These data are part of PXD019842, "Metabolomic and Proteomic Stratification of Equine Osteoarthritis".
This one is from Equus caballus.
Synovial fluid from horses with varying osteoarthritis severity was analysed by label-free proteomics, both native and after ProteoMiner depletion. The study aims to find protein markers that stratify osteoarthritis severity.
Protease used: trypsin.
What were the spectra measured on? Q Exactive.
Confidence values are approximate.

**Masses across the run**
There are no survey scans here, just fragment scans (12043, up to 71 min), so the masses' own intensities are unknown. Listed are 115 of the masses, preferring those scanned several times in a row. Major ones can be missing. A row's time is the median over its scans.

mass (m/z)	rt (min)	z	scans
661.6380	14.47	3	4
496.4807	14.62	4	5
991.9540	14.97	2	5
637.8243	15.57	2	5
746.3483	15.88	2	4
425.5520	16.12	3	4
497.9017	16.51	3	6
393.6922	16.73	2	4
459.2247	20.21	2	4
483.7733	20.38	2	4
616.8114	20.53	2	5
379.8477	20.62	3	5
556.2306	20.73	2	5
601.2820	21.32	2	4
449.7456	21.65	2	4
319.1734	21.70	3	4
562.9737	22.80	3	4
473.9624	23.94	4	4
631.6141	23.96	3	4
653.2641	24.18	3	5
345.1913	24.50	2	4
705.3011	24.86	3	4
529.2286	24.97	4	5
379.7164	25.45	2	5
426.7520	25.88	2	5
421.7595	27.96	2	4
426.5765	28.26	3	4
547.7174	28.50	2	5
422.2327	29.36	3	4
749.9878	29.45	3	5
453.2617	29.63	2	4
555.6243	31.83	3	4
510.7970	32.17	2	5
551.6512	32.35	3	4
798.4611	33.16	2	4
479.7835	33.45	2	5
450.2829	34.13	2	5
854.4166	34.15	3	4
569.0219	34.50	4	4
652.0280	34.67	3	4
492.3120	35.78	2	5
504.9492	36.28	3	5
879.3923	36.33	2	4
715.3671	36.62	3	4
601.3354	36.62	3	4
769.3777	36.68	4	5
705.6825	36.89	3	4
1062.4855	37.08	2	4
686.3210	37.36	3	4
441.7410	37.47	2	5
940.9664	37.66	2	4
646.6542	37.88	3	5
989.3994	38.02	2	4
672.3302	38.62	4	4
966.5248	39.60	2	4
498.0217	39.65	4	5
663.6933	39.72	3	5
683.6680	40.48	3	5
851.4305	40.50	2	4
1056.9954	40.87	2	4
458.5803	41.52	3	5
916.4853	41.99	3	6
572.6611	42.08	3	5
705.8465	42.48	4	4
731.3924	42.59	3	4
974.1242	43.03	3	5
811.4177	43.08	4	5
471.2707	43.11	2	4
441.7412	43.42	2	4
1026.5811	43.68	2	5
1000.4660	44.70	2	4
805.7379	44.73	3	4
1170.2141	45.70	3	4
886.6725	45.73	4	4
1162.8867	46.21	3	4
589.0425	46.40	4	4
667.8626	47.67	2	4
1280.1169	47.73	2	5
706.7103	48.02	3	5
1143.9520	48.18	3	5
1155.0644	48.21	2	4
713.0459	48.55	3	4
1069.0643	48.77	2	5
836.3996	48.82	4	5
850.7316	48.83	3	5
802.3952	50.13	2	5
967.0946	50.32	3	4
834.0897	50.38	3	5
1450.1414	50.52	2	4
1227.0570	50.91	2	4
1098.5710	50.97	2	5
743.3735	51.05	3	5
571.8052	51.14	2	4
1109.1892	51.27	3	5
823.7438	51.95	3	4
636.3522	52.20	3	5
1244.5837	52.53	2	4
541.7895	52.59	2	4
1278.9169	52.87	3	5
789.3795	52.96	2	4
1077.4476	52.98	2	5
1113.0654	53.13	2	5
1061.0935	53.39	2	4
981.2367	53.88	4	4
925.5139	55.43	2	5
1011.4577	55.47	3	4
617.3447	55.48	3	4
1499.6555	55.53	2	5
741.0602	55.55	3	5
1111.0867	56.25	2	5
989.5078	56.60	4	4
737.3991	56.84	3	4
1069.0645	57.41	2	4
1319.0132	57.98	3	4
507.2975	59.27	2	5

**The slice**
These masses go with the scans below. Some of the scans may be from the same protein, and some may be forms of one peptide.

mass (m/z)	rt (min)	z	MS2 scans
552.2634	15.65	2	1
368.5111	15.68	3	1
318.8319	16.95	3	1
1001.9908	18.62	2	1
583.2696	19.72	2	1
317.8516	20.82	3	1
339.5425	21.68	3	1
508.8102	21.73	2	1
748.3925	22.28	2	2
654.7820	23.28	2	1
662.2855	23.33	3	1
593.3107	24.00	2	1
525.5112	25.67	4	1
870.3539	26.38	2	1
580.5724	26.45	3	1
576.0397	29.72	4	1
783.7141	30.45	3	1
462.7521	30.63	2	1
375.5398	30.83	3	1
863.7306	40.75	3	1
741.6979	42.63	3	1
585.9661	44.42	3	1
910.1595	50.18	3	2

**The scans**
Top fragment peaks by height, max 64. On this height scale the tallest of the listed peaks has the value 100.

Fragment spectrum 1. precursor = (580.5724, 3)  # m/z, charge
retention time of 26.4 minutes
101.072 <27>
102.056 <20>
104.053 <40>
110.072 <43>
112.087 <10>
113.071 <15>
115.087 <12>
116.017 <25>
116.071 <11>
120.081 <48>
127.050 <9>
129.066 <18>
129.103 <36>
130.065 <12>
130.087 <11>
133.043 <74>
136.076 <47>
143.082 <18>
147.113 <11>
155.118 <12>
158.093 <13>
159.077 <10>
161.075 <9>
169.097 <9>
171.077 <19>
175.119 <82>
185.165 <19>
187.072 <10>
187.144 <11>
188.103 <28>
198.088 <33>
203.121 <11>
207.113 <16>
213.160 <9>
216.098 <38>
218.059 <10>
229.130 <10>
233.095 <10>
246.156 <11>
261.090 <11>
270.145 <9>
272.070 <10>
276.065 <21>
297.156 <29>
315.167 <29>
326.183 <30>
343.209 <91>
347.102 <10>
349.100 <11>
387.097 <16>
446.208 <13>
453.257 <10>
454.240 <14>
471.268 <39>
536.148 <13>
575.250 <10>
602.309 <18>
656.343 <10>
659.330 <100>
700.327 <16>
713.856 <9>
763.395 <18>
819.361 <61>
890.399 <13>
Rank 1: NTVMEC[Carbamidomethyl]DAC[Carbamidomethyl]GMQPAR
How sure: secure
Protein: Cartilage oligomeric matrix protein (COMP, F6U3D3)
What each peak is:
- y6, 659.330
- y3, 343.209
- y1, 175.119
- imm(C(cam)), 133.043
- y7, 819.361
- imm(M), 104.053
- y4, 471.268
- b2, 216.098
- b2-H2O, 198.088
- y3-NH3, 326.183
- b3-H2O, 297.156
- b3, 315.167
- a2, 188.103
- imm(Q), 101.072
- internal-C[Carbamidomethyl]D, 276.065
- imm(E), 102.056
- y5, 602.309
- y4-NH3, 454.240
- y8, 890.399
- b4, 446.208
- y1-NH3, 158.093
- internal-MEC[Carbamidomethyl]D, 536.148
- internal-C[Carbamidomethyl]GM, 349.100
- internal-ME, 261.090
- y2, 246.156
- internal-DA-CO, 159.077
- internal-C[Carbamidomethyl]G, 218.059
- internal-ME-CO, 233.095
- internal-C[Carbamidomethyl]DA, 347.102
- b5, 575.250
- imm(R-NH3), 112.087
- y4-H2O, 453.257
- y2-NH3, 229.130
- internal-DA, 187.072
- internal-PA, 169.097

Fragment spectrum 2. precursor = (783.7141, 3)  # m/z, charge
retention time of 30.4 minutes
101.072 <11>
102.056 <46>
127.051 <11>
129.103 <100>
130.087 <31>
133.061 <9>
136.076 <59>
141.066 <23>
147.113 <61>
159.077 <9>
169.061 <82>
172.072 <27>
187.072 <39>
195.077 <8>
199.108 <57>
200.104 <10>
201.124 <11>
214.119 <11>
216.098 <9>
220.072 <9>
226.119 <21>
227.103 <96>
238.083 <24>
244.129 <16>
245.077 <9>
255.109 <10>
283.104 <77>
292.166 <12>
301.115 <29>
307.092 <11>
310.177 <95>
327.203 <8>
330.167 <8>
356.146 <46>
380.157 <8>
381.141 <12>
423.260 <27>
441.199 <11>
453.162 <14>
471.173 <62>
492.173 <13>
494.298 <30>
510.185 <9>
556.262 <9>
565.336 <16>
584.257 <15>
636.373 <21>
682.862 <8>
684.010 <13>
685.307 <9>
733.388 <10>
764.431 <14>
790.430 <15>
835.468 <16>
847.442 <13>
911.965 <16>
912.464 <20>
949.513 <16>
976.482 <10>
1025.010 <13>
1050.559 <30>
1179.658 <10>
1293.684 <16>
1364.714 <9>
Rank 1: EGNPEEDLTADKTNAQAAALYK
How sure: secure
Protein: Macrophage-capping protein (CAPG, A0A3Q2H7R9)
What each peak is:
- y1-H2O, 129.103
- internal-PE, 227.103
- y2, 310.177
- b2-H2O, 169.061
- b3-H2O, 283.104
- internal-PEED, 471.173
- y1, 147.113
- imm(Y), 136.076
- internal-PE-CO, 199.108
- internal-PEE, 356.146
- a1, 102.056
- b2, 187.072
- y1-NH3, 130.087
- y10, 1050.559
- y4, 494.298
- b3, 301.115
- internal-GN, 172.072
- y3, 423.260
- y6, 636.373
- y17^2 M+1, 912.464
- y17^2, 911.965
- y12, 1293.684
- y5, 565.336
- y8, 835.468
- y9, 949.513
- internal-DK, 244.129
- internal-PEEDL, 584.257
- y7, 764.431
- y19^2, 1025.010
- y16^2, 847.442
- b4-NH3, 381.141
- y2-H2O, 292.166
- imm(Q), 101.072
- internal-AAA, 214.119
- y14^2, 733.388
- y18^2, 976.482
- internal-AQ, 200.104
- internal-TN, 216.098
- internal-ED, 245.077
- a2, 159.077
- internal-PEEDLT, 685.307
- y13, 1364.714
- b5-NH3, 510.185
- y13^2, 682.862
- internal-DLT, 330.167
- b4-H2O, 380.157
- internal-AAAL, 327.203

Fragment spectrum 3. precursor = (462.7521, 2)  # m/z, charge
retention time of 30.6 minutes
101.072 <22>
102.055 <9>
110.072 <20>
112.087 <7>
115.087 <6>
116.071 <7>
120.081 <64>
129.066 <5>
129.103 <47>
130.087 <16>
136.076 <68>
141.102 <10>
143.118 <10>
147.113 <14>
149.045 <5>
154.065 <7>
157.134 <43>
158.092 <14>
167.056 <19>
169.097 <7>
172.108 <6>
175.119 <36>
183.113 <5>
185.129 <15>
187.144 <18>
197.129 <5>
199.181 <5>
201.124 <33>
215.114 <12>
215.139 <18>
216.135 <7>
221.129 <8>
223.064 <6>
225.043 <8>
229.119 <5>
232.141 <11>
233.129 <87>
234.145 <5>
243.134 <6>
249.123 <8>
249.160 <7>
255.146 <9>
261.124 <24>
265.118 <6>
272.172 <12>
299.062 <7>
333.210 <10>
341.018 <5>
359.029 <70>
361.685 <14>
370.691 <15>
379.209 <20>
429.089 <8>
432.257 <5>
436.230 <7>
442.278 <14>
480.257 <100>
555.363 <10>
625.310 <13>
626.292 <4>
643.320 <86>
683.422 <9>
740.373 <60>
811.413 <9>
Rank 1: unknown

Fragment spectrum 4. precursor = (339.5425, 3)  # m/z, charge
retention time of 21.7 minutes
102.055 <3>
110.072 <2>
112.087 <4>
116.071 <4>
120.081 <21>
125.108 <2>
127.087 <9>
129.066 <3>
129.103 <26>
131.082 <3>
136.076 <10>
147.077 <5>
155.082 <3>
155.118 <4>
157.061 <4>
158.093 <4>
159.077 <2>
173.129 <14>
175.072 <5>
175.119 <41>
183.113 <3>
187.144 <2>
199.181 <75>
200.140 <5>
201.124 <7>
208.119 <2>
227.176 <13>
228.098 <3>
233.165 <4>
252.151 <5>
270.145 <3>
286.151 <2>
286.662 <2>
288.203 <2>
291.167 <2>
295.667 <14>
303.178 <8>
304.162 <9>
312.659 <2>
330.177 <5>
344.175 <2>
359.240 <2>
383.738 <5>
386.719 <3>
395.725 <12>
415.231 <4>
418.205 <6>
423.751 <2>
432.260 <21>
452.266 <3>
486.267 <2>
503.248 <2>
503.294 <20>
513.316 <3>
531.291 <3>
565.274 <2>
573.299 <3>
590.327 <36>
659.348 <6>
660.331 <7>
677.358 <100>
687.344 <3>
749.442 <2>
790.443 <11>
Rank 1: ILLSSAKER
How sure: secure
Protein: Albumin (ALB, P35747)
What each peak is:
- y6, 677.358
- a2, 199.181
- y1, 175.119
- y5, 590.327
- y3, 432.260
- y4, 503.294
- internal-LS-CO, 173.129
- y5^2, 295.667
- b2, 227.176
- y7^2, 395.725
- y7, 790.443
- y2, 304.162
- y6-NH3, 660.331
- internal-LS, 201.124
- y6-H2O, 659.348
- internal-SS-CO, 147.077
- internal-AK, 200.140
- y6-H2O^2, 330.177
- y4^2, 252.151
- internal-SS, 175.072
- y3-NH3, 415.231
- imm(R-NH3), 112.087
- internal-SS-H2O, 157.061
- y1-NH3, 158.093
- internal-SA-CO, 131.082
- internal-LS-H2O, 183.113
- y7-H2O^2, 386.719
- y5-NH3, 573.299
- imm(E), 102.055
- y8^2, 452.266
- y5-H2O^2, 286.662
- y4-NH3, 486.267
- y3-NH3^2, 208.119
- internal-SA, 159.077
- y2-H2O, 286.151

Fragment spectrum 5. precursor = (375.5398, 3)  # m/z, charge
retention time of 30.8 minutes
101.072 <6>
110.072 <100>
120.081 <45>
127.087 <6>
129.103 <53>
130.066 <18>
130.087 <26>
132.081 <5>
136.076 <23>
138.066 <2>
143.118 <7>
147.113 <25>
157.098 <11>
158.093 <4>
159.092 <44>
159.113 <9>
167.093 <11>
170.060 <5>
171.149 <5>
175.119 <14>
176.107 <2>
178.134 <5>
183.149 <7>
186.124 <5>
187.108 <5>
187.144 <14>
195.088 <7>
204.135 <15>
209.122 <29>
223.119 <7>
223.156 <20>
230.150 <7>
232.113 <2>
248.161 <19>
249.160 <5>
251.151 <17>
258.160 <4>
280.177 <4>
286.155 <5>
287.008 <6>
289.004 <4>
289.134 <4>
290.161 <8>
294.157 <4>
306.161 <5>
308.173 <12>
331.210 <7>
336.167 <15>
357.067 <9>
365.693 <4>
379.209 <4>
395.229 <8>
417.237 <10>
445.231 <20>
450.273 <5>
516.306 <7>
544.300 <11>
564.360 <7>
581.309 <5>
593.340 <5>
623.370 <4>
Rank 1: HIGHVWFTK
How sure: secure
Protein: Lipocalin/cytosolic fatty-acid binding domain-containing protein (LOC100050100, A0A9L0RPN5)
What each peak is:
- imm(H), 110.072
- y1-H2O, 129.103
- imm(F), 120.081
- imm(W), 159.092
- y1-NH3, 130.087
- y1, 147.113
- b4, 445.231
- a2, 223.156
- y2, 248.161
- b2, 251.151
- b3, 308.173
- b5, 544.300
- internal-GH-CO, 167.093
- a4, 417.237
- y3, 395.229
- b3-H2O, 290.161
- internal-GH, 195.088
- b4^2, 223.119
- y2-H2O, 230.150
- a5, 516.306
- internal-VW, 286.155
- y4, 581.309
- a3, 280.177
- b6^2, 365.693
- internal-VW-CO, 258.160
- internal-GHV, 294.157

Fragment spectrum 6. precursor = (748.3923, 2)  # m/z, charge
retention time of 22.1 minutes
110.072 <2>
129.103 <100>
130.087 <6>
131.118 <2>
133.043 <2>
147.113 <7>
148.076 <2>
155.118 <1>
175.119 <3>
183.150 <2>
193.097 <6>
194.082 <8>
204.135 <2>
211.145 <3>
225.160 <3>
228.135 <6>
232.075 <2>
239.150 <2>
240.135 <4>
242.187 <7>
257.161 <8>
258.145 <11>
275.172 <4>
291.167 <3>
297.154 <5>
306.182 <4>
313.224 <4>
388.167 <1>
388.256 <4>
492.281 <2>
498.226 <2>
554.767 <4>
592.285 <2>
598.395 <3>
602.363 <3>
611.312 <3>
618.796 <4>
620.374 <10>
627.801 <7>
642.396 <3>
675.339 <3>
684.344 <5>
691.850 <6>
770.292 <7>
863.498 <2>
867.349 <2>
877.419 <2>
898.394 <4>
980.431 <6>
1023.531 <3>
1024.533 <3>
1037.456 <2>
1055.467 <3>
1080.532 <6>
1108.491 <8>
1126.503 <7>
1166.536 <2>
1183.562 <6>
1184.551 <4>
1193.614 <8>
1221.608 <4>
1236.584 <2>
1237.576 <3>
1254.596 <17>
Rank 1: LKAC[Carbamidomethyl]C[Carbamidomethyl]DKPLLQK with a sodium ion in place of a proton (+21.982 Da) (unlocalised)
How sure: probable
Protein: Albumin (ALB, P35747)
What each peak is:
- y1-H2O, 129.103
- y10, 1254.596
- y2-NH3, 258.145
- y2-H2O, 257.161
- a10, 1193.614
- b2, 242.187
- y1, 147.113
- y10^2, 627.801
- b6, 770.292
- y9, 1183.562
- y11^2, 691.850
- y1-NH3, 130.087
- b3, 313.224
- b7, 898.394
- y2, 275.172
- b9^2, 554.767
- b10, 1221.608
- y10-H2O^2, 618.796
- y3, 388.256
- b10^2, 611.312
- y10-NH3, 1237.576
- b2-NH3, 225.160
- b11^2, 675.339
- y8 M+1, 1024.533
- y5, 598.395
- y8, 1023.531
- imm(C(cam)), 133.043
- y9^2, 592.285
- y7, 863.498
- y10-H2O, 1236.584
- y9-NH3, 1166.536
- b8^2, 498.226

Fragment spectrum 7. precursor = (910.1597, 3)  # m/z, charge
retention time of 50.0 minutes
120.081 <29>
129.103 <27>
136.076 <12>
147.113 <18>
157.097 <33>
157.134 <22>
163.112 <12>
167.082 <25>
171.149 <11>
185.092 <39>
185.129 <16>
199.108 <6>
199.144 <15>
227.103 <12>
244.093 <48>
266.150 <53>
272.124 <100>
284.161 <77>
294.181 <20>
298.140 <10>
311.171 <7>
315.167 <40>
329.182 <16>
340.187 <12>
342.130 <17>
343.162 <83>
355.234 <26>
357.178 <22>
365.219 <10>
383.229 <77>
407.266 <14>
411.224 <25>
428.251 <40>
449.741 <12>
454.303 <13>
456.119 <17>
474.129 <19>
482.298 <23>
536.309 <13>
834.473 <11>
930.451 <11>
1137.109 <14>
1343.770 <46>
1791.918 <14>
Rank 1: VGDAIPSVVVFEGDPANKVNLAELFK
How sure: probable
Protein: Peroxiredoxin-5 (A0A9L0TGT9)
What each peak is:
- b3, 272.124
- b4, 343.162
- internal-PSVV, 383.229
- internal-PSV, 284.161
- internal-PSV-H2O, 266.150
- internal-GDA, 244.093
- y12, 1343.770
- a4, 315.167
- b2, 157.097
- imm(F), 120.081
- a2, 129.103
- internal-PSVVV, 482.298
- internal-GDAI, 357.178
- y2, 294.181
- y1, 147.113
- y16, 1791.918
- y3, 407.266
- y21^2, 1137.109
- y4, 536.309
- y7, 834.473

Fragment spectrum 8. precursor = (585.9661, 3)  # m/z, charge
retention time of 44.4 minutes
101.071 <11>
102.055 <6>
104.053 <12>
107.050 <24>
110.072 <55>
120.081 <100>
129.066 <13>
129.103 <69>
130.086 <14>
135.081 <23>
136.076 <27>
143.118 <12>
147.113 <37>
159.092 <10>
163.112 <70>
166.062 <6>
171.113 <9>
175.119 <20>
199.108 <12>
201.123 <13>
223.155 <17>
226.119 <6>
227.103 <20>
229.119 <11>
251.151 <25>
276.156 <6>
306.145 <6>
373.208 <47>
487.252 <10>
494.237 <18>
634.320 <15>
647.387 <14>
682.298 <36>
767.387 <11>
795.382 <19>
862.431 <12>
Rank 1: HLQDMGLVDLFNPEK
How sure: secure
Protein: Antithrombin-III (SERPINC1, A0A9L0S3J2)
What each peak is:
- imm(F), 120.081
- y1-H2O, 129.103
- imm(H), 110.072
- y3, 373.208
- y1, 147.113
- b6, 682.298
- b2, 251.151
- internal-PE, 227.103
- b7, 795.382
- b4, 494.237
- a2, 223.155
- y5, 634.320
- y1-NH3, 130.086
- internal-DL-CO, 201.123
- imm(M), 104.053
- internal-PE-CO, 199.108
- y7, 862.431
- internal-GL-CO, 143.118
- internal-DL, 229.119
- a7, 767.387
- imm(Q), 101.071
- y4, 487.252
- internal-GL, 171.113
- imm(E), 102.055
- y2, 276.156

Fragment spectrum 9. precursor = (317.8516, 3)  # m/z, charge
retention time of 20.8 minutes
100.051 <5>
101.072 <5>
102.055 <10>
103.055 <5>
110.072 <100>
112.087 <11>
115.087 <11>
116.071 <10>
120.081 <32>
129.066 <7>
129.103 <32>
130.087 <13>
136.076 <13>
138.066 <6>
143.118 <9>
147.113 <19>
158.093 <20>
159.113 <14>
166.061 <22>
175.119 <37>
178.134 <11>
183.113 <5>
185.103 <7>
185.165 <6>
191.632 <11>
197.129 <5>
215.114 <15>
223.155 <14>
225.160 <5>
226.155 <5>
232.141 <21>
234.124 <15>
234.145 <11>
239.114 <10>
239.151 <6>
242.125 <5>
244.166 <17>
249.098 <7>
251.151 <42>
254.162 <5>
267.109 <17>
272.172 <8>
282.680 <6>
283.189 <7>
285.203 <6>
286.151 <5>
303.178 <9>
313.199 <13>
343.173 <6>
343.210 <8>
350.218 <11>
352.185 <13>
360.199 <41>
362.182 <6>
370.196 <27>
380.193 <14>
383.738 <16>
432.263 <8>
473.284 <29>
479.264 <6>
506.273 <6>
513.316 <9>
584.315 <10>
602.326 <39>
Rank 1: VLHELGAGR
How sure: secure
Protein: Thymidine phosphorylase (TYMP, A0A9L0T2D6)
What each peak is:
- imm(H), 110.072
- internal-LH, 251.151
- y4, 360.199
- y6, 602.326
- y1, 175.119
- y5, 473.284
- y7^2, 370.196
- y2, 232.141
- y1-NH3, 158.093
- internal-HE, 267.109
- y2-NH3, 215.114
- internal-LHE, 380.193
- internal-LH-CO, 223.155
- b3, 350.218
- imm(R-NH3), 112.087
- y6-H2O, 584.315
- imm(E), 102.055
- internal-HE-CO, 239.114
- y3, 303.178
- internal-GA, 129.066
- internal-HE-H2O, 249.098
- internal-LHE-H2O, 362.182
- y4-NH3, 343.173
- a2, 185.165
- b4, 479.264
- y3-NH3, 286.151
- internal-GA-CO, 101.072

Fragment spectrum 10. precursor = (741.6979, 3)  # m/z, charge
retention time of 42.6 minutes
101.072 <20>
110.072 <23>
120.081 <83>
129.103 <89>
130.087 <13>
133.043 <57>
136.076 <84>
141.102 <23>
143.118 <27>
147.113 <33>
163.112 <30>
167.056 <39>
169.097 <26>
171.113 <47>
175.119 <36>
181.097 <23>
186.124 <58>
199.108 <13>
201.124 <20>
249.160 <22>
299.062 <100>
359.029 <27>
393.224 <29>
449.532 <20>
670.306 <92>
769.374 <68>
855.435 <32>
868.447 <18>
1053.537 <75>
Rank 1: [Carbamidomethyl]-VPADTEVVC[Carbamidomethyl]AAPTAYIDFAR
How sure: outside chance
Protein: Triosephosphate isomerase (TPI1, F6TZS9), if the peptide is right
What each peak is:
- b6, 670.306
- a1, 129.103
- imm(Y), 136.076
- imm(F), 120.081
- y9, 1053.537
- b7, 769.374
- imm(C(cam)), 133.043
- internal-PT-CO, 171.113
- y1, 175.119
- y7, 855.435
- y3, 393.224
- internal-PA, 169.097
- internal-PT-H2O, 181.097
- internal-PA-CO, 141.102
- b8, 868.447
- internal-PT, 199.108

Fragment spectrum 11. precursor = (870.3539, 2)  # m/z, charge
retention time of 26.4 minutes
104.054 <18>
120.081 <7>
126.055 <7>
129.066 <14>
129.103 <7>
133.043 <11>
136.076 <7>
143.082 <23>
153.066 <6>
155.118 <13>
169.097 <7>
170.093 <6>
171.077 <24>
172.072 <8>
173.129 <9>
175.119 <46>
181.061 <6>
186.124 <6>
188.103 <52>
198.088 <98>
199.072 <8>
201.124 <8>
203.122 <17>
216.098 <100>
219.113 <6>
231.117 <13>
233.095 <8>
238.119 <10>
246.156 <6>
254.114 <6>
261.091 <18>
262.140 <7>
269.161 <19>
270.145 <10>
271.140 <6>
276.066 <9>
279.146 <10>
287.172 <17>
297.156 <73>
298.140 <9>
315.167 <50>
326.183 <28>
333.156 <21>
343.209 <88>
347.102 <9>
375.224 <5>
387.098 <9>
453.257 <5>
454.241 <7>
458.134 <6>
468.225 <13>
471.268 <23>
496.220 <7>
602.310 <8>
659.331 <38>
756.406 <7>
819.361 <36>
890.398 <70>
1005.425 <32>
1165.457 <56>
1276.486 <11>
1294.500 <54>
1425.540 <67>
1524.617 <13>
The same neutral mass as scan 1, in a different charge state and at about the same time. Shared peaks include scan 1's y1, y2, y3, y4, y5, y6, y7 and y8.
Rank 1: NTVMEC[Carbamidomethyl]DAC[Carbamidomethyl]GMQPAR
How sure: secure
Protein: Cartilage oligomeric matrix protein (COMP, F6U3D3)
What each peak is:
- b2, 216.098
- b2-H2O, 198.088
- y3, 343.209
- b3-H2O, 297.156
- y8, 890.398
- y12, 1425.540
- y10, 1165.457
- y11, 1294.500
- a2, 188.103
- b3, 315.167
- y1, 175.119
- y6, 659.331
- y7, 819.361
- y9, 1005.425
- y3-NH3, 326.183
- y4, 471.268
- imm(M), 104.054
- internal-ME, 261.091
- a3, 287.172
- internal-VM-CO, 203.122
- internal-VM, 231.117
- y13, 1524.617
- imm(C(cam)), 133.043
- y11-H2O, 1276.486
- internal-C[Carbamidomethyl]D, 276.066
- internal-TV-CO, 173.129
- b3-NH3, 298.140
- internal-C[Carbamidomethyl]DA, 347.102
- b2-NH3, 199.072
- internal-ME-CO, 233.095
- y5, 602.310
- internal-TV, 201.124
- y4-NH3, 454.241
- internal-PA, 169.097
- y2, 246.156
- y4-H2O, 453.257

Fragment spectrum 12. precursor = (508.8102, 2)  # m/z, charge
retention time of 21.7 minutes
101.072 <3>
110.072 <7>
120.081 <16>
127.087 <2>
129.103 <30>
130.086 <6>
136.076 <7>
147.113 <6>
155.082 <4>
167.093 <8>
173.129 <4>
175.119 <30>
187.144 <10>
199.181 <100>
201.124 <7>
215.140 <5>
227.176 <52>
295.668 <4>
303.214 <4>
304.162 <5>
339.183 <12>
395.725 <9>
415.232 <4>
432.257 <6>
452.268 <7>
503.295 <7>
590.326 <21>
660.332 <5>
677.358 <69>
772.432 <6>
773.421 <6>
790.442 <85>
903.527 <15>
The same neutral mass as scan 4, at another charge and at about the same time. Recurring here: that scan's y3, y4, y5, y5^2, y6, y7, y7^2 and y8^2.
Rank 1: ILLSSAKER
How sure: secure
Protein: Albumin (ALB, P35747)
What each peak is:
- a2, 199.181
- y7, 790.442
- y6, 677.358
- b2, 227.176
- y1, 175.119
- y5, 590.326
- y8, 903.527
- y6^2, 339.183
- y7^2, 395.725
- y8^2, 452.268
- y4, 503.295
- internal-LS, 201.124
- y3, 432.257
- y7-NH3, 773.421
- y7-H2O, 772.432
- y2, 304.162
- y6-NH3, 660.332
- y5^2, 295.668
- y3-NH3, 415.232
- internal-LS-CO, 173.129

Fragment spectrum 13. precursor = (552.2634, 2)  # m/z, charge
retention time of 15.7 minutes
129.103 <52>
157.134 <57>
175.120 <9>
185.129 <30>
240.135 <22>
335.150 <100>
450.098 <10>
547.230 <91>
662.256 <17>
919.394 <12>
Rank 1: ALEKDPDC[Carbamidomethyl]R
How sure: secure
Protein: Lymphocyte cytosolic protein 1 (LCP1, A0A5F5Q0H5)
What each peak is:
- y2, 335.150
- y4, 547.230
- a2, 157.134
- b2, 185.129
- y5, 662.256
- y7, 919.394
- y1, 175.120

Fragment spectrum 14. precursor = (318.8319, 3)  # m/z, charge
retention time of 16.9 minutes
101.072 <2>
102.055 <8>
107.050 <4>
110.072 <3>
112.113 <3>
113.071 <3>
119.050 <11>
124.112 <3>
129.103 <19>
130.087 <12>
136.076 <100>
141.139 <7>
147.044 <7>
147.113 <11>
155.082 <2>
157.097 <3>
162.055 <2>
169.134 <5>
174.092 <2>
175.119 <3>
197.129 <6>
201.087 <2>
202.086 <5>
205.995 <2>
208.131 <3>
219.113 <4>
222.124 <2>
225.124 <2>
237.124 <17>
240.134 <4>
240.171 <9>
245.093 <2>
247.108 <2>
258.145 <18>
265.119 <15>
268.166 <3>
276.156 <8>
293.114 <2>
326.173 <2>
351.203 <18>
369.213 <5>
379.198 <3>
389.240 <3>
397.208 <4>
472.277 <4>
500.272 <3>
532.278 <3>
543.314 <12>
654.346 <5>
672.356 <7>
Rank 1: TYEATLEK
How sure: probable
Protein: Albumin (ALB, P35747)
What each peak is:
- imm(Y), 136.076
- y1-H2O, 129.103
- y2-H2O, 258.145
- a2, 237.124
- b2, 265.119
- y1-NH3, 130.087
- y5-H2O, 543.314
- y1, 147.113
- y2, 276.156
- imm(E), 102.055
- y6-H2O, 672.356
- y4-H2O, 472.277
- y3, 389.240
- internal-YE, 293.114
- b2-H2O, 247.108
- internal-EA, 201.087

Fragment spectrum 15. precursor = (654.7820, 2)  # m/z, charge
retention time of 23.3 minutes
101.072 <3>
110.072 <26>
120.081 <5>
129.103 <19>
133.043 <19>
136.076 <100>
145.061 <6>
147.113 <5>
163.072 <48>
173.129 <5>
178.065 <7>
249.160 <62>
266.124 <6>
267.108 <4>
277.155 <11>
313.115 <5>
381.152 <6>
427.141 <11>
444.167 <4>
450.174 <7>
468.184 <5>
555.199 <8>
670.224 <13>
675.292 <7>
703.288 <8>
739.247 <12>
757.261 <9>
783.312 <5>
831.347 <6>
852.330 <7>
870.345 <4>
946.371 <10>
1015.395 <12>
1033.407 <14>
Rank 1: YIC[Carbamidomethyl]EHQDSISG
How sure: secure
Protein: Albumin (ALB, P35747)
What each peak is:
- imm(Y), 136.076
- a2, 249.160
- y2, 163.072
- imm(H), 110.072
- imm(C(cam)), 133.043
- b8, 1033.407
- b8-H2O, 1015.395
- b2, 277.155
- internal-C[Carbamidomethyl]EH, 427.141
- b7, 946.371
- b5, 703.288
- internal-C[Carbamidomethyl]EHQ, 555.199
- a5, 675.292
- y2-H2O, 145.061
- internal-HQ, 266.124
- internal-HQD, 381.152
- b6, 831.347
- internal-HQDS, 468.184
- internal-EH, 267.108
- imm(Q), 101.072

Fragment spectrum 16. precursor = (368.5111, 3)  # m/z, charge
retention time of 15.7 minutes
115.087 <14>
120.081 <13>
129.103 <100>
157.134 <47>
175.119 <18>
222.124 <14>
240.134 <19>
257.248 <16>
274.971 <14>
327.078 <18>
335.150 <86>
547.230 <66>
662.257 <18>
The same neutral mass as scan 13, in a different charge state and at about the same time. Shared peaks include scan 13's y1, y2, y4 and y5.
Rank 1: ALEKDPDC[Carbamidomethyl]R
How sure: secure
Protein: Lymphocyte cytosolic protein 1 (LCP1, A0A5F5Q0H5)
What each peak is:
- y2, 335.150
- y4, 547.230
- a2, 157.134
- y1, 175.119
- y5, 662.257

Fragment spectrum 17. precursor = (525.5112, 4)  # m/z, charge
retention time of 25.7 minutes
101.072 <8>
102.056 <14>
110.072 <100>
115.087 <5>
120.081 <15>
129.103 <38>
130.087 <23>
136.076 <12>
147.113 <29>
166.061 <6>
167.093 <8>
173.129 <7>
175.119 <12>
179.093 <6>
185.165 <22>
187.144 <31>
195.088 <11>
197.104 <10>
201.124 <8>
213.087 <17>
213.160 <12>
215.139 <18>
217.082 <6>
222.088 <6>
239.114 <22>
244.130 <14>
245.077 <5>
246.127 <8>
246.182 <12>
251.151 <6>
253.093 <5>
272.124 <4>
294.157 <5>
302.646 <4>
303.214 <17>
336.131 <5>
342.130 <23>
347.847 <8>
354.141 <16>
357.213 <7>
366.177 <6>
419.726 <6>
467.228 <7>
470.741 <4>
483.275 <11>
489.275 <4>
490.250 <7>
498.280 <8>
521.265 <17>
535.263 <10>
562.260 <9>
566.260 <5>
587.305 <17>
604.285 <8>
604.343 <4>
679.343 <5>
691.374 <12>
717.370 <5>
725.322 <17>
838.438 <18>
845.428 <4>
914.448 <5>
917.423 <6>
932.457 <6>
Rank 1: THDLHIQSHISENPDEVK
How sure: favoured
What each peak is:
- imm(H), 110.072
- y1-H2O, 129.103
- y1, 147.113
- internal-PDE, 342.130
- y1-NH3, 130.087
- b2, 239.114
- y5, 587.305
- b3, 354.141
- imm(E), 102.056
- y2, 246.182
- b9^2, 535.263
- b5, 604.285
- imm(Q), 101.072
- b4, 467.228
- y3-H2O, 357.213
- y4, 490.250
- y8, 917.423
- internal-HDL, 366.177
- b8, 932.457
- y5^2, 294.157
- b8-H2O, 914.448
- b6, 717.370
- b3-H2O, 336.131
- b5^2, 302.646
- b7, 845.428

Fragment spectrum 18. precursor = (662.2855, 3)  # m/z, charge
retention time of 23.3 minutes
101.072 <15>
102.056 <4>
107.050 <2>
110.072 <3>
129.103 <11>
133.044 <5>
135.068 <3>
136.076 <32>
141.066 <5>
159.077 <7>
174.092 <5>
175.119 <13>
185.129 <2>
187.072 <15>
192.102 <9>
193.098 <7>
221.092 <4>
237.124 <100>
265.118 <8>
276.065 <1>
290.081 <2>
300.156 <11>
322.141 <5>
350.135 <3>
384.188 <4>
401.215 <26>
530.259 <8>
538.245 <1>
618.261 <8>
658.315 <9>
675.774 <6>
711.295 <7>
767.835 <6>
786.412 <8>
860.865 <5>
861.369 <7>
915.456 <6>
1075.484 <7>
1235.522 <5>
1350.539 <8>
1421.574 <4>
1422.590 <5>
Rank 1: TYGELADC[Carbamidomethyl]C[Carbamidomethyl]EKQEPER
How sure: secure
Protein: Albumin (ALB, P35747)
What each peak is:
- a2, 237.124
- imm(Y), 136.076
- y3, 401.215
- internal-GE, 187.072
- imm(Q), 101.072
- y1, 175.119
- internal-GEL, 300.156
- y3-H2O^2, 192.102
- y5, 658.315
- y6, 786.412
- y9^2, 618.261
- b2, 265.118
- y4, 530.259
- y10, 1350.539
- y8, 1075.484
- y14^2 M+1, 861.369
- internal-GE-CO, 159.077
- internal-YG-CO, 193.098
- y11^2, 711.295
- y7, 915.456
- y12^2, 767.835
- y10^2, 675.774
- y11 M+1, 1422.590
- imm(C(cam)), 133.044
- y14^2, 860.865
- y9, 1235.522
- b3, 322.141
- internal-YG, 221.092
- imm(E), 102.056
- y3-NH3, 384.188
- y11, 1421.574
- internal-YGE, 350.135
- internal-C[Carbamidomethyl]E, 290.081
- internal-LA, 185.129
- internal-DC[Carbamidomethyl], 276.065
- y8^2, 538.245

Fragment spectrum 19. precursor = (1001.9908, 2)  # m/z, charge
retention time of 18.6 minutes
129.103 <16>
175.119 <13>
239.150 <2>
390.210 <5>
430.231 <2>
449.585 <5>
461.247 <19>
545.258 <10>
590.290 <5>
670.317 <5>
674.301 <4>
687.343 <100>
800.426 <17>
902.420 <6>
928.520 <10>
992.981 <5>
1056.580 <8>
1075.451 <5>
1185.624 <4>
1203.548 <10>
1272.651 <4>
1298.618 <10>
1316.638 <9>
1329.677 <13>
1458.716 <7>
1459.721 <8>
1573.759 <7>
Rank 1: KATEDEGSEQKIPEATNR
How sure: secure
Protein: Antithrombin-III (SERPINC1, A0A9L0S3J2)
What each peak is:
- y6, 687.343
- y4, 461.247
- y7, 800.426
- y1, 175.119
- y12, 1329.677
- b11, 1203.548
- b5, 545.258
- y8, 928.520
- b12-H2O, 1298.618
- b12, 1316.638
- y9, 1056.580
- y13 M+1, 1459.721
- y14, 1573.759
- y13, 1458.716
- y16^2, 902.420
- parent-H2O^2, 992.981
- y6-NH3, 670.317
- y3, 390.210
- b10, 1075.451
- y5, 590.290
- y10, 1185.624
- y11, 1272.651
- b6, 674.301
- b4, 430.231

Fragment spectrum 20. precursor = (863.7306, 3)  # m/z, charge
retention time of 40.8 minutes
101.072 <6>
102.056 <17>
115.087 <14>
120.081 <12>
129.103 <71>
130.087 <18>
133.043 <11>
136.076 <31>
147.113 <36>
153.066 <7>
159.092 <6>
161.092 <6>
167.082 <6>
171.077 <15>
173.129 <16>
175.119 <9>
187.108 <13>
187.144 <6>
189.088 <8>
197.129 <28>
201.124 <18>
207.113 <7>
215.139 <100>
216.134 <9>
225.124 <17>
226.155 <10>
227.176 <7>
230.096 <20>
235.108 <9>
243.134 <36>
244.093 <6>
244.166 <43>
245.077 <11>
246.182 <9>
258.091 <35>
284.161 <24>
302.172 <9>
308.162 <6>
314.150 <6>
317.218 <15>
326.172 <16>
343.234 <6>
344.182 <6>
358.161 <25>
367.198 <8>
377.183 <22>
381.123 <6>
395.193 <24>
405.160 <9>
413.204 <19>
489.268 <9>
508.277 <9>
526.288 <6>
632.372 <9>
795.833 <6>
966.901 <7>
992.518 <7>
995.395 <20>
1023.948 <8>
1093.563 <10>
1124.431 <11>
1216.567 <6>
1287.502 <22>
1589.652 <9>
Rank 1: ELTSLLEDVSSKYEGC[Carbamidomethyl]C[Carbamidomethyl]EGDAVK
How sure: secure
Protein: Afamin (AFM, F7B3I5)
What each peak is:
- a2, 215.139
- y1-H2O, 129.103
- y1, 147.113
- b2, 243.134
- imm(Y), 136.076
- internal-LED, 358.161
- internal-LTS-H2O, 284.161
- y11, 1287.502
- y9, 995.395
- b4-H2O, 413.204
- y1-NH3, 130.087
- b2-H2O, 225.124
- a1, 102.056
- b3-H2O, 326.172
- y3, 317.218
- y10, 1124.431
- imm(C(cam)), 133.043
- y14, 1589.652
- y2, 246.182
- y5, 489.268
- internal-LTS, 302.172
- y17^2, 966.901
- b3, 344.182
- b5-H2O, 526.288
- internal-GDA, 244.093

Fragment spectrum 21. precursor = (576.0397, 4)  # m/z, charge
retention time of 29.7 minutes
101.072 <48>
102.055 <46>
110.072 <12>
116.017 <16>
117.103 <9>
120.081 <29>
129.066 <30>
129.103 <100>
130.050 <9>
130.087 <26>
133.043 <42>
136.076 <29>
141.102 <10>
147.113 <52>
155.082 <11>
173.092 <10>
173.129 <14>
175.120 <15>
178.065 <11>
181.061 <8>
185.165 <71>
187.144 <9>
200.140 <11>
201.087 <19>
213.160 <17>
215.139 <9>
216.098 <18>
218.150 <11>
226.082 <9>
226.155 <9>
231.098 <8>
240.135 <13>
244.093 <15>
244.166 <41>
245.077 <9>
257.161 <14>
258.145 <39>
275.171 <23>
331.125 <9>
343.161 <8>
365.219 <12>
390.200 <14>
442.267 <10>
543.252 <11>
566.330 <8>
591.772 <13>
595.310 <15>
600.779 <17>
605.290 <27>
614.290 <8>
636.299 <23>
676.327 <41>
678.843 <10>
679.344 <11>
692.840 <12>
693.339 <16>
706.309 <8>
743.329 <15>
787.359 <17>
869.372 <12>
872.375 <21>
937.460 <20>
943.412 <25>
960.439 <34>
Rank 1: ERQEAEEAKEALLQASQDQK
How sure: secure
Protein: Moesin (MSN, A0A3Q2HM18)
What each peak is:
- y1-H2O, 129.103
- y1, 147.113
- imm(Q), 101.072
- a1, 102.055
- y6, 676.327
- y2-NH3, 258.145
- y5, 605.290
- y1-NH3, 130.087
- b8, 943.412
- y2, 275.171
- b11^2, 636.299
- b7, 872.375
- y7-NH3, 787.359
- b10^2, 600.779
- b12^2 M+1, 693.339
- b6, 743.329
- y3, 390.200
- y2-H2O, 257.161
- b10-H2O^2, 591.772
- b12^2, 692.840
- b4, 543.252
- internal-KEAL, 442.267
- internal-SQD, 331.125
- b5, 614.290

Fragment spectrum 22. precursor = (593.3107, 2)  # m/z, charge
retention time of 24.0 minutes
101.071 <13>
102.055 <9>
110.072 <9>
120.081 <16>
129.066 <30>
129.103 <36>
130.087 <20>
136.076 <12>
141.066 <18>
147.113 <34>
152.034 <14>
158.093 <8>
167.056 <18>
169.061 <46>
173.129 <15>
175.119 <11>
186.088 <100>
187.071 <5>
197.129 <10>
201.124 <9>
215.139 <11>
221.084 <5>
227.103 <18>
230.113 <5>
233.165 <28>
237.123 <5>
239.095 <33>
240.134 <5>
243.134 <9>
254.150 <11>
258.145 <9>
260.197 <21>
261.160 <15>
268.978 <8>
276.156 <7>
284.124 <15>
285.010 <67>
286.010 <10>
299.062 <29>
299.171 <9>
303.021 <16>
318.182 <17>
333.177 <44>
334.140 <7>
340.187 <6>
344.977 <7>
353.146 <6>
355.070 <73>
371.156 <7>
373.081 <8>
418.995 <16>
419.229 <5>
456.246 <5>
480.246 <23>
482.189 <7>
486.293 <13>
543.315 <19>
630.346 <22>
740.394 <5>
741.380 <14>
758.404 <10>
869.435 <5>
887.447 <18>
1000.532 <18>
Rank 1: GQLEQSGPELK
How sure: secure
Protein: Ig-like domain-containing protein (A0A3Q2HIK4)
What each peak is:
- b2, 186.088
- b2-NH3, 169.061
- y1-H2O, 129.103
- y1, 147.113
- y6, 630.346
- y2, 260.197
- y1-NH3, 130.087
- y5, 543.315
- y8, 887.447
- y9, 1000.532
- internal-GPE, 284.124
- y7-NH3, 741.380
- y4, 486.293
- imm(Q), 101.071
- y7, 758.404
- imm(E), 102.055
- b3, 299.171
- a2, 158.093
- internal-SGPE, 371.156
- internal-PEL, 340.187
- y8-H2O, 869.435
- y7-H2O, 740.394

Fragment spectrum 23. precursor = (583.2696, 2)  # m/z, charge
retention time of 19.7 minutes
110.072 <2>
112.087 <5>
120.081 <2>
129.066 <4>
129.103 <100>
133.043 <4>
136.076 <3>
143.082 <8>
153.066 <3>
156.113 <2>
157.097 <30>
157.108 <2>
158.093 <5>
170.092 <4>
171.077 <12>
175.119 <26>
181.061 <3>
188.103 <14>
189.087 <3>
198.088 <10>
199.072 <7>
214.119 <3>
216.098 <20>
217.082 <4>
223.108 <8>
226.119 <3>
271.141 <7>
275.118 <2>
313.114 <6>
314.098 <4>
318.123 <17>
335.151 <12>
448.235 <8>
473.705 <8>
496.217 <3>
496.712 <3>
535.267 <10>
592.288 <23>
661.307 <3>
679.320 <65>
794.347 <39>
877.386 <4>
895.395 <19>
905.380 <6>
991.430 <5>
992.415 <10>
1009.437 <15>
Rank 1: GVNTDSGSIC[Carbamidomethyl]R
How sure: secure
Protein: Xaa-Pro dipeptidase (PEPD, A0A9L0TT35)
What each peak is:
- a2, 129.103
- y6, 679.320
- y7, 794.347
- b2, 157.097
- y1, 175.119
- y5, 592.288
- internal-NT, 216.098
- y8, 895.395
- y2-NH3, 318.123
- y9, 1009.437
- internal-NT-CO, 188.103
- y2, 335.151
- internal-NT-H2O, 198.088
- y9-NH3, 992.415
- y4, 535.267
- y3, 448.235
- b3, 271.141
- internal-TD-H2O, 199.072
- y1-NH3, 158.093
- imm(R-NH3), 112.087
- internal-TD, 217.082
- imm(C(cam)), 133.043
- y8-H2O, 877.386
- y6-H2O, 661.307
- y9-NH3^2, 496.712
- y9-H2O^2, 496.217
- internal-VN, 214.119
- internal-TD-CO, 189.087
- y1-H2O, 157.108

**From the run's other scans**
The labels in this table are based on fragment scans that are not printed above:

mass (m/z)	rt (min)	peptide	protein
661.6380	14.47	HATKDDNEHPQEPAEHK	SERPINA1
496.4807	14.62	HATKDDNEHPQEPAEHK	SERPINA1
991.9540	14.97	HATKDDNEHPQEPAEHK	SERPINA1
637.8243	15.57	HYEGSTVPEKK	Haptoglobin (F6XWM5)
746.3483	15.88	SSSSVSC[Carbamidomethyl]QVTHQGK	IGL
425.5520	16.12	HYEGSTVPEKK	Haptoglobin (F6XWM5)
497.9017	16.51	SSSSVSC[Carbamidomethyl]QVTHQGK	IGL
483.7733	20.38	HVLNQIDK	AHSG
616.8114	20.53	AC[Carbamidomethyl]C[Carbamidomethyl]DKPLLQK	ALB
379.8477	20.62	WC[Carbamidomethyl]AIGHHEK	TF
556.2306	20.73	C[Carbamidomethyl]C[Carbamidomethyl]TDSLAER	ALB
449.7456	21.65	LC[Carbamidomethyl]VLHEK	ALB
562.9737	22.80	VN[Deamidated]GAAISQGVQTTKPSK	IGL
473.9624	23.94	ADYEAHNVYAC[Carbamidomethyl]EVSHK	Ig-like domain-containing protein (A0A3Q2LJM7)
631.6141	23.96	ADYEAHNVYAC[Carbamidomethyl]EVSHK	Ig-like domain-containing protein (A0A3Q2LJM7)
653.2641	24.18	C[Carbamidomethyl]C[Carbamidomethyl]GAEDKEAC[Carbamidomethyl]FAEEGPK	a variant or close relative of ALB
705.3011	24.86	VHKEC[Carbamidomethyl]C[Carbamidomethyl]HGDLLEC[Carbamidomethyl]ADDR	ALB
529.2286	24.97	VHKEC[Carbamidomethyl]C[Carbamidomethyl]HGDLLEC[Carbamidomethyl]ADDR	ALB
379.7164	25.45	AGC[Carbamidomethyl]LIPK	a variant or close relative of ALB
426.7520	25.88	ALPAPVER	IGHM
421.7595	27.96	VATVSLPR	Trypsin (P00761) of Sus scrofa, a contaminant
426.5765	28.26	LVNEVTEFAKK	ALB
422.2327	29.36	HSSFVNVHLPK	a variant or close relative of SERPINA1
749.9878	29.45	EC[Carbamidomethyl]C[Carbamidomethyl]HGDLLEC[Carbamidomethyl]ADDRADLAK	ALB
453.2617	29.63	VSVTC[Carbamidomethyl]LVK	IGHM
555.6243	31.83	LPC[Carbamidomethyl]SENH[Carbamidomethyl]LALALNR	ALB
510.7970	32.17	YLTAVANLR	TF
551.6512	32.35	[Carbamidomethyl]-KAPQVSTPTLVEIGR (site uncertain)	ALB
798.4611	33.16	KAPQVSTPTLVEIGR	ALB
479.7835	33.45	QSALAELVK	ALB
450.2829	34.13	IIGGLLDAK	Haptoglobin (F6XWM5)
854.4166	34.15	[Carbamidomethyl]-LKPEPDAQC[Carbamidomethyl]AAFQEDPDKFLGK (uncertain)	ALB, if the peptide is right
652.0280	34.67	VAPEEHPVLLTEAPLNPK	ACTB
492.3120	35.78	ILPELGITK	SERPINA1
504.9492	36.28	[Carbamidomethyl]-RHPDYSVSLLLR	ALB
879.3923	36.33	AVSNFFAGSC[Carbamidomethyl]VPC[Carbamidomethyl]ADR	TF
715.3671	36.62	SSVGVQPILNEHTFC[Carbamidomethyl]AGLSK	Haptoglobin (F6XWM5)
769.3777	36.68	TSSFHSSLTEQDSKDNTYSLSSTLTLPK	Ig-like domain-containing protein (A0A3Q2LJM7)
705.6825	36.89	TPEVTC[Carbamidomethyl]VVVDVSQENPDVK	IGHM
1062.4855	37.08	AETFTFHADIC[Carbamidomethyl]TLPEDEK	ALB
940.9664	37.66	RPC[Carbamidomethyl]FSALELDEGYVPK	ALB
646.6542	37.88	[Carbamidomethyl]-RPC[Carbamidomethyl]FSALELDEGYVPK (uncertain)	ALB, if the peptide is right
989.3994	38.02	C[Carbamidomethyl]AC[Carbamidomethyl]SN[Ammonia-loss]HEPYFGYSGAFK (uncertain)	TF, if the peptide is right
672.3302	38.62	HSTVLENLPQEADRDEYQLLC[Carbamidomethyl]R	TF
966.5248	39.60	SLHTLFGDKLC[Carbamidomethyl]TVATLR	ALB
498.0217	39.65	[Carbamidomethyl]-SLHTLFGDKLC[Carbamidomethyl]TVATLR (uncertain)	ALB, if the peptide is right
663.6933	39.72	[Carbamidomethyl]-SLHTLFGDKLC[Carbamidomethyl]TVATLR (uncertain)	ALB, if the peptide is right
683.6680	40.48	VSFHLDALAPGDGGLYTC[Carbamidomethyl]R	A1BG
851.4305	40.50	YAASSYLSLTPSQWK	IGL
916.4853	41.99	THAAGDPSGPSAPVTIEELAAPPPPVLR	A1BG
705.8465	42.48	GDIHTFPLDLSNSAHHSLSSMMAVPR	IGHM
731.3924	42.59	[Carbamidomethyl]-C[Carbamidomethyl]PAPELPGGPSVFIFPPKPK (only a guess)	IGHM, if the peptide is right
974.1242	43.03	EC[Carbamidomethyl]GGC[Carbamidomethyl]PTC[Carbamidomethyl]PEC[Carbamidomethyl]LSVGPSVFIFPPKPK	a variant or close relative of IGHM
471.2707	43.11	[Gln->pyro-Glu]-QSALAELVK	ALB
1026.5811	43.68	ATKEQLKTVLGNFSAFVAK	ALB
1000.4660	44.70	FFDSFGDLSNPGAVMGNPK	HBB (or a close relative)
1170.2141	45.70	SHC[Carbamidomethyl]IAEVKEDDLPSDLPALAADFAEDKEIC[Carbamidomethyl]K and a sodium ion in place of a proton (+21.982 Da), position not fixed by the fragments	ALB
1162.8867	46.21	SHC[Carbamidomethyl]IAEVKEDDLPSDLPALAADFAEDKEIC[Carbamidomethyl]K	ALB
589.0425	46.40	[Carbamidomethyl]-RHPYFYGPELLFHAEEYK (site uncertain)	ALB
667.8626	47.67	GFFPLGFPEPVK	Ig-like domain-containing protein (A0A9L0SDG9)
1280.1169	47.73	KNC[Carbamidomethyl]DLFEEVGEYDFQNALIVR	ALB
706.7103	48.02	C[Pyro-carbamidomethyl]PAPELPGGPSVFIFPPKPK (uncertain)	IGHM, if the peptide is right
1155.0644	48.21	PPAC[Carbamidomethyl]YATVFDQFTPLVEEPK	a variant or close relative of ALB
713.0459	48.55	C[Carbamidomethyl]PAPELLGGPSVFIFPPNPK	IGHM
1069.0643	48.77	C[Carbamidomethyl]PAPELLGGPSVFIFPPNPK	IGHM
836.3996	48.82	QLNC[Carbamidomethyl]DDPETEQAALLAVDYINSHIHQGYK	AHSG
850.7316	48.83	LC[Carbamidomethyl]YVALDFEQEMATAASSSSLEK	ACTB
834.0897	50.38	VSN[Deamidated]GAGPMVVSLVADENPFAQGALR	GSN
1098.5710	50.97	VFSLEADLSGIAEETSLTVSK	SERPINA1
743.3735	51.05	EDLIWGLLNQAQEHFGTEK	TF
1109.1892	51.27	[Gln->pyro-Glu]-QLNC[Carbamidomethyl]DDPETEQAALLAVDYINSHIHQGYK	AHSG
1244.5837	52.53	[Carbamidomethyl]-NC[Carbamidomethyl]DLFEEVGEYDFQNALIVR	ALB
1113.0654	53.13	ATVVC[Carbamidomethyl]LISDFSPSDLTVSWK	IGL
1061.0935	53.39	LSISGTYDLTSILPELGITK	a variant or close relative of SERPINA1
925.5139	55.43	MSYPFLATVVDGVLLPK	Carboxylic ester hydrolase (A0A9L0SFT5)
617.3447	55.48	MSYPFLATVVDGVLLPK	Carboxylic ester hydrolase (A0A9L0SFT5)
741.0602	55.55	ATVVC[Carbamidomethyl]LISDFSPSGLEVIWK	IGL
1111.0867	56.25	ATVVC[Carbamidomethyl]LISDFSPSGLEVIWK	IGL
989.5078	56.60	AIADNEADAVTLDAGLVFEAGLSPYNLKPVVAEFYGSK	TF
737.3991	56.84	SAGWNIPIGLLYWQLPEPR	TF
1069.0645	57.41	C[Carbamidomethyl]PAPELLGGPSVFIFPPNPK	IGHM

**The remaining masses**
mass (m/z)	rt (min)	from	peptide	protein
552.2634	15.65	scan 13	ALEKDPDC[Carbamidomethyl]R	LCP1
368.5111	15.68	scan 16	ALEKDPDC[Carbamidomethyl]R	LCP1
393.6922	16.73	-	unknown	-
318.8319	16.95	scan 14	TYEATLEK	ALB
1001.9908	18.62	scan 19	KATEDEGSEQKIPEATNR	SERPINC1
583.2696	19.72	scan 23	GVNTDSGSIC[Carbamidomethyl]R	PEPD
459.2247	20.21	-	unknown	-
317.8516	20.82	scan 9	VLHELGAGR	TYMP
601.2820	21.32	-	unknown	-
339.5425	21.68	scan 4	ILLSSAKER	ALB
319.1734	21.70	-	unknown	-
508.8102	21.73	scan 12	ILLSSAKER	ALB
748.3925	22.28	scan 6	LKAC[Carbamidomethyl]C[Carbamidomethyl]DKPLLQK and a sodium ion in place of a proton (+21.982 Da), position not fixed by the fragments	ALB
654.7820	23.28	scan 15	YIC[Carbamidomethyl]EHQDSISG	ALB
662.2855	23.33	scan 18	TYGELADC[Carbamidomethyl]C[Carbamidomethyl]EKQEPER	ALB
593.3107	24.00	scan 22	GQLEQSGPELK	Ig-like domain-containing protein (A0A3Q2HIK4)
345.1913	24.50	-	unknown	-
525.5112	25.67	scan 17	THDLHIQSHISENPDEVK (uncertain)	-
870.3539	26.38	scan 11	NTVMEC[Carbamidomethyl]DAC[Carbamidomethyl]GMQPAR	COMP
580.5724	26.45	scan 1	NTVMEC[Carbamidomethyl]DAC[Carbamidomethyl]GMQPAR	COMP
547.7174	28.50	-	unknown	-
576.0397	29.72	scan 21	ERQEAEEAKEALLQASQDQK	MSN
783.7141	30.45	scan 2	EGNPEEDLTADKTNAQAAALYK	CAPG
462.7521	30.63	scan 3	unknown	-
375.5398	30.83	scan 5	HIGHVWFTK	Lipocalin/cytosolic fatty-acid binding domain-containing protein (A0A9L0RPN5)
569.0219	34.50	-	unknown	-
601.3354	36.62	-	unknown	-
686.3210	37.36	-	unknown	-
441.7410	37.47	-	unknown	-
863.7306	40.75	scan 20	ELTSLLEDVSSKYEGC[Carbamidomethyl]C[Carbamidomethyl]EGDAVK	AFM
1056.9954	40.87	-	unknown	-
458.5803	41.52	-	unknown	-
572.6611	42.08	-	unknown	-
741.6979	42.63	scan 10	[Carbamidomethyl]-VPADTEVVC[Carbamidomethyl]AAPTAYIDFAR (only a guess)	TPI1, if the peptide is right
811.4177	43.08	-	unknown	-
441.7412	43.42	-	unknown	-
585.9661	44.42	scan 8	HLQDMGLVDLFNPEK	SERPINC1
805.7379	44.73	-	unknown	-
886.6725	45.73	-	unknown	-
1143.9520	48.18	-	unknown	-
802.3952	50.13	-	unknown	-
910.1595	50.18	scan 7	VGDAIPSVVVFEGDPANKVNLAELFK	Peroxiredoxin-5 (A0A9L0TGT9)
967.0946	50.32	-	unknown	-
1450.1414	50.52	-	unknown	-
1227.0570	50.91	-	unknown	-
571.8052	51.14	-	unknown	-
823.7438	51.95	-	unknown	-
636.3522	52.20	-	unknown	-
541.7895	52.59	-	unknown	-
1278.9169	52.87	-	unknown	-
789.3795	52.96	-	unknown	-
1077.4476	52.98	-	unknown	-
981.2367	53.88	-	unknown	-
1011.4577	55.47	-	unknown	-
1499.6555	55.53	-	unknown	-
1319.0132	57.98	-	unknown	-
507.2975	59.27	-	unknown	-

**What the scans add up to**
- Scans 4, 6, 12, 14, 15 and 18: 5 peptides of Albumin (ALB, P35747). These scans cover residues 107-122, 212-220, 286-296, 298-309 and 375-382 of its 607 residues.
- Scans 8 and 19: 2 peptides of Antithrombin-III (SERPINC1, A0A9L0S3J2). These scans cover residues 123-140 and 428-442 of its 524 residues.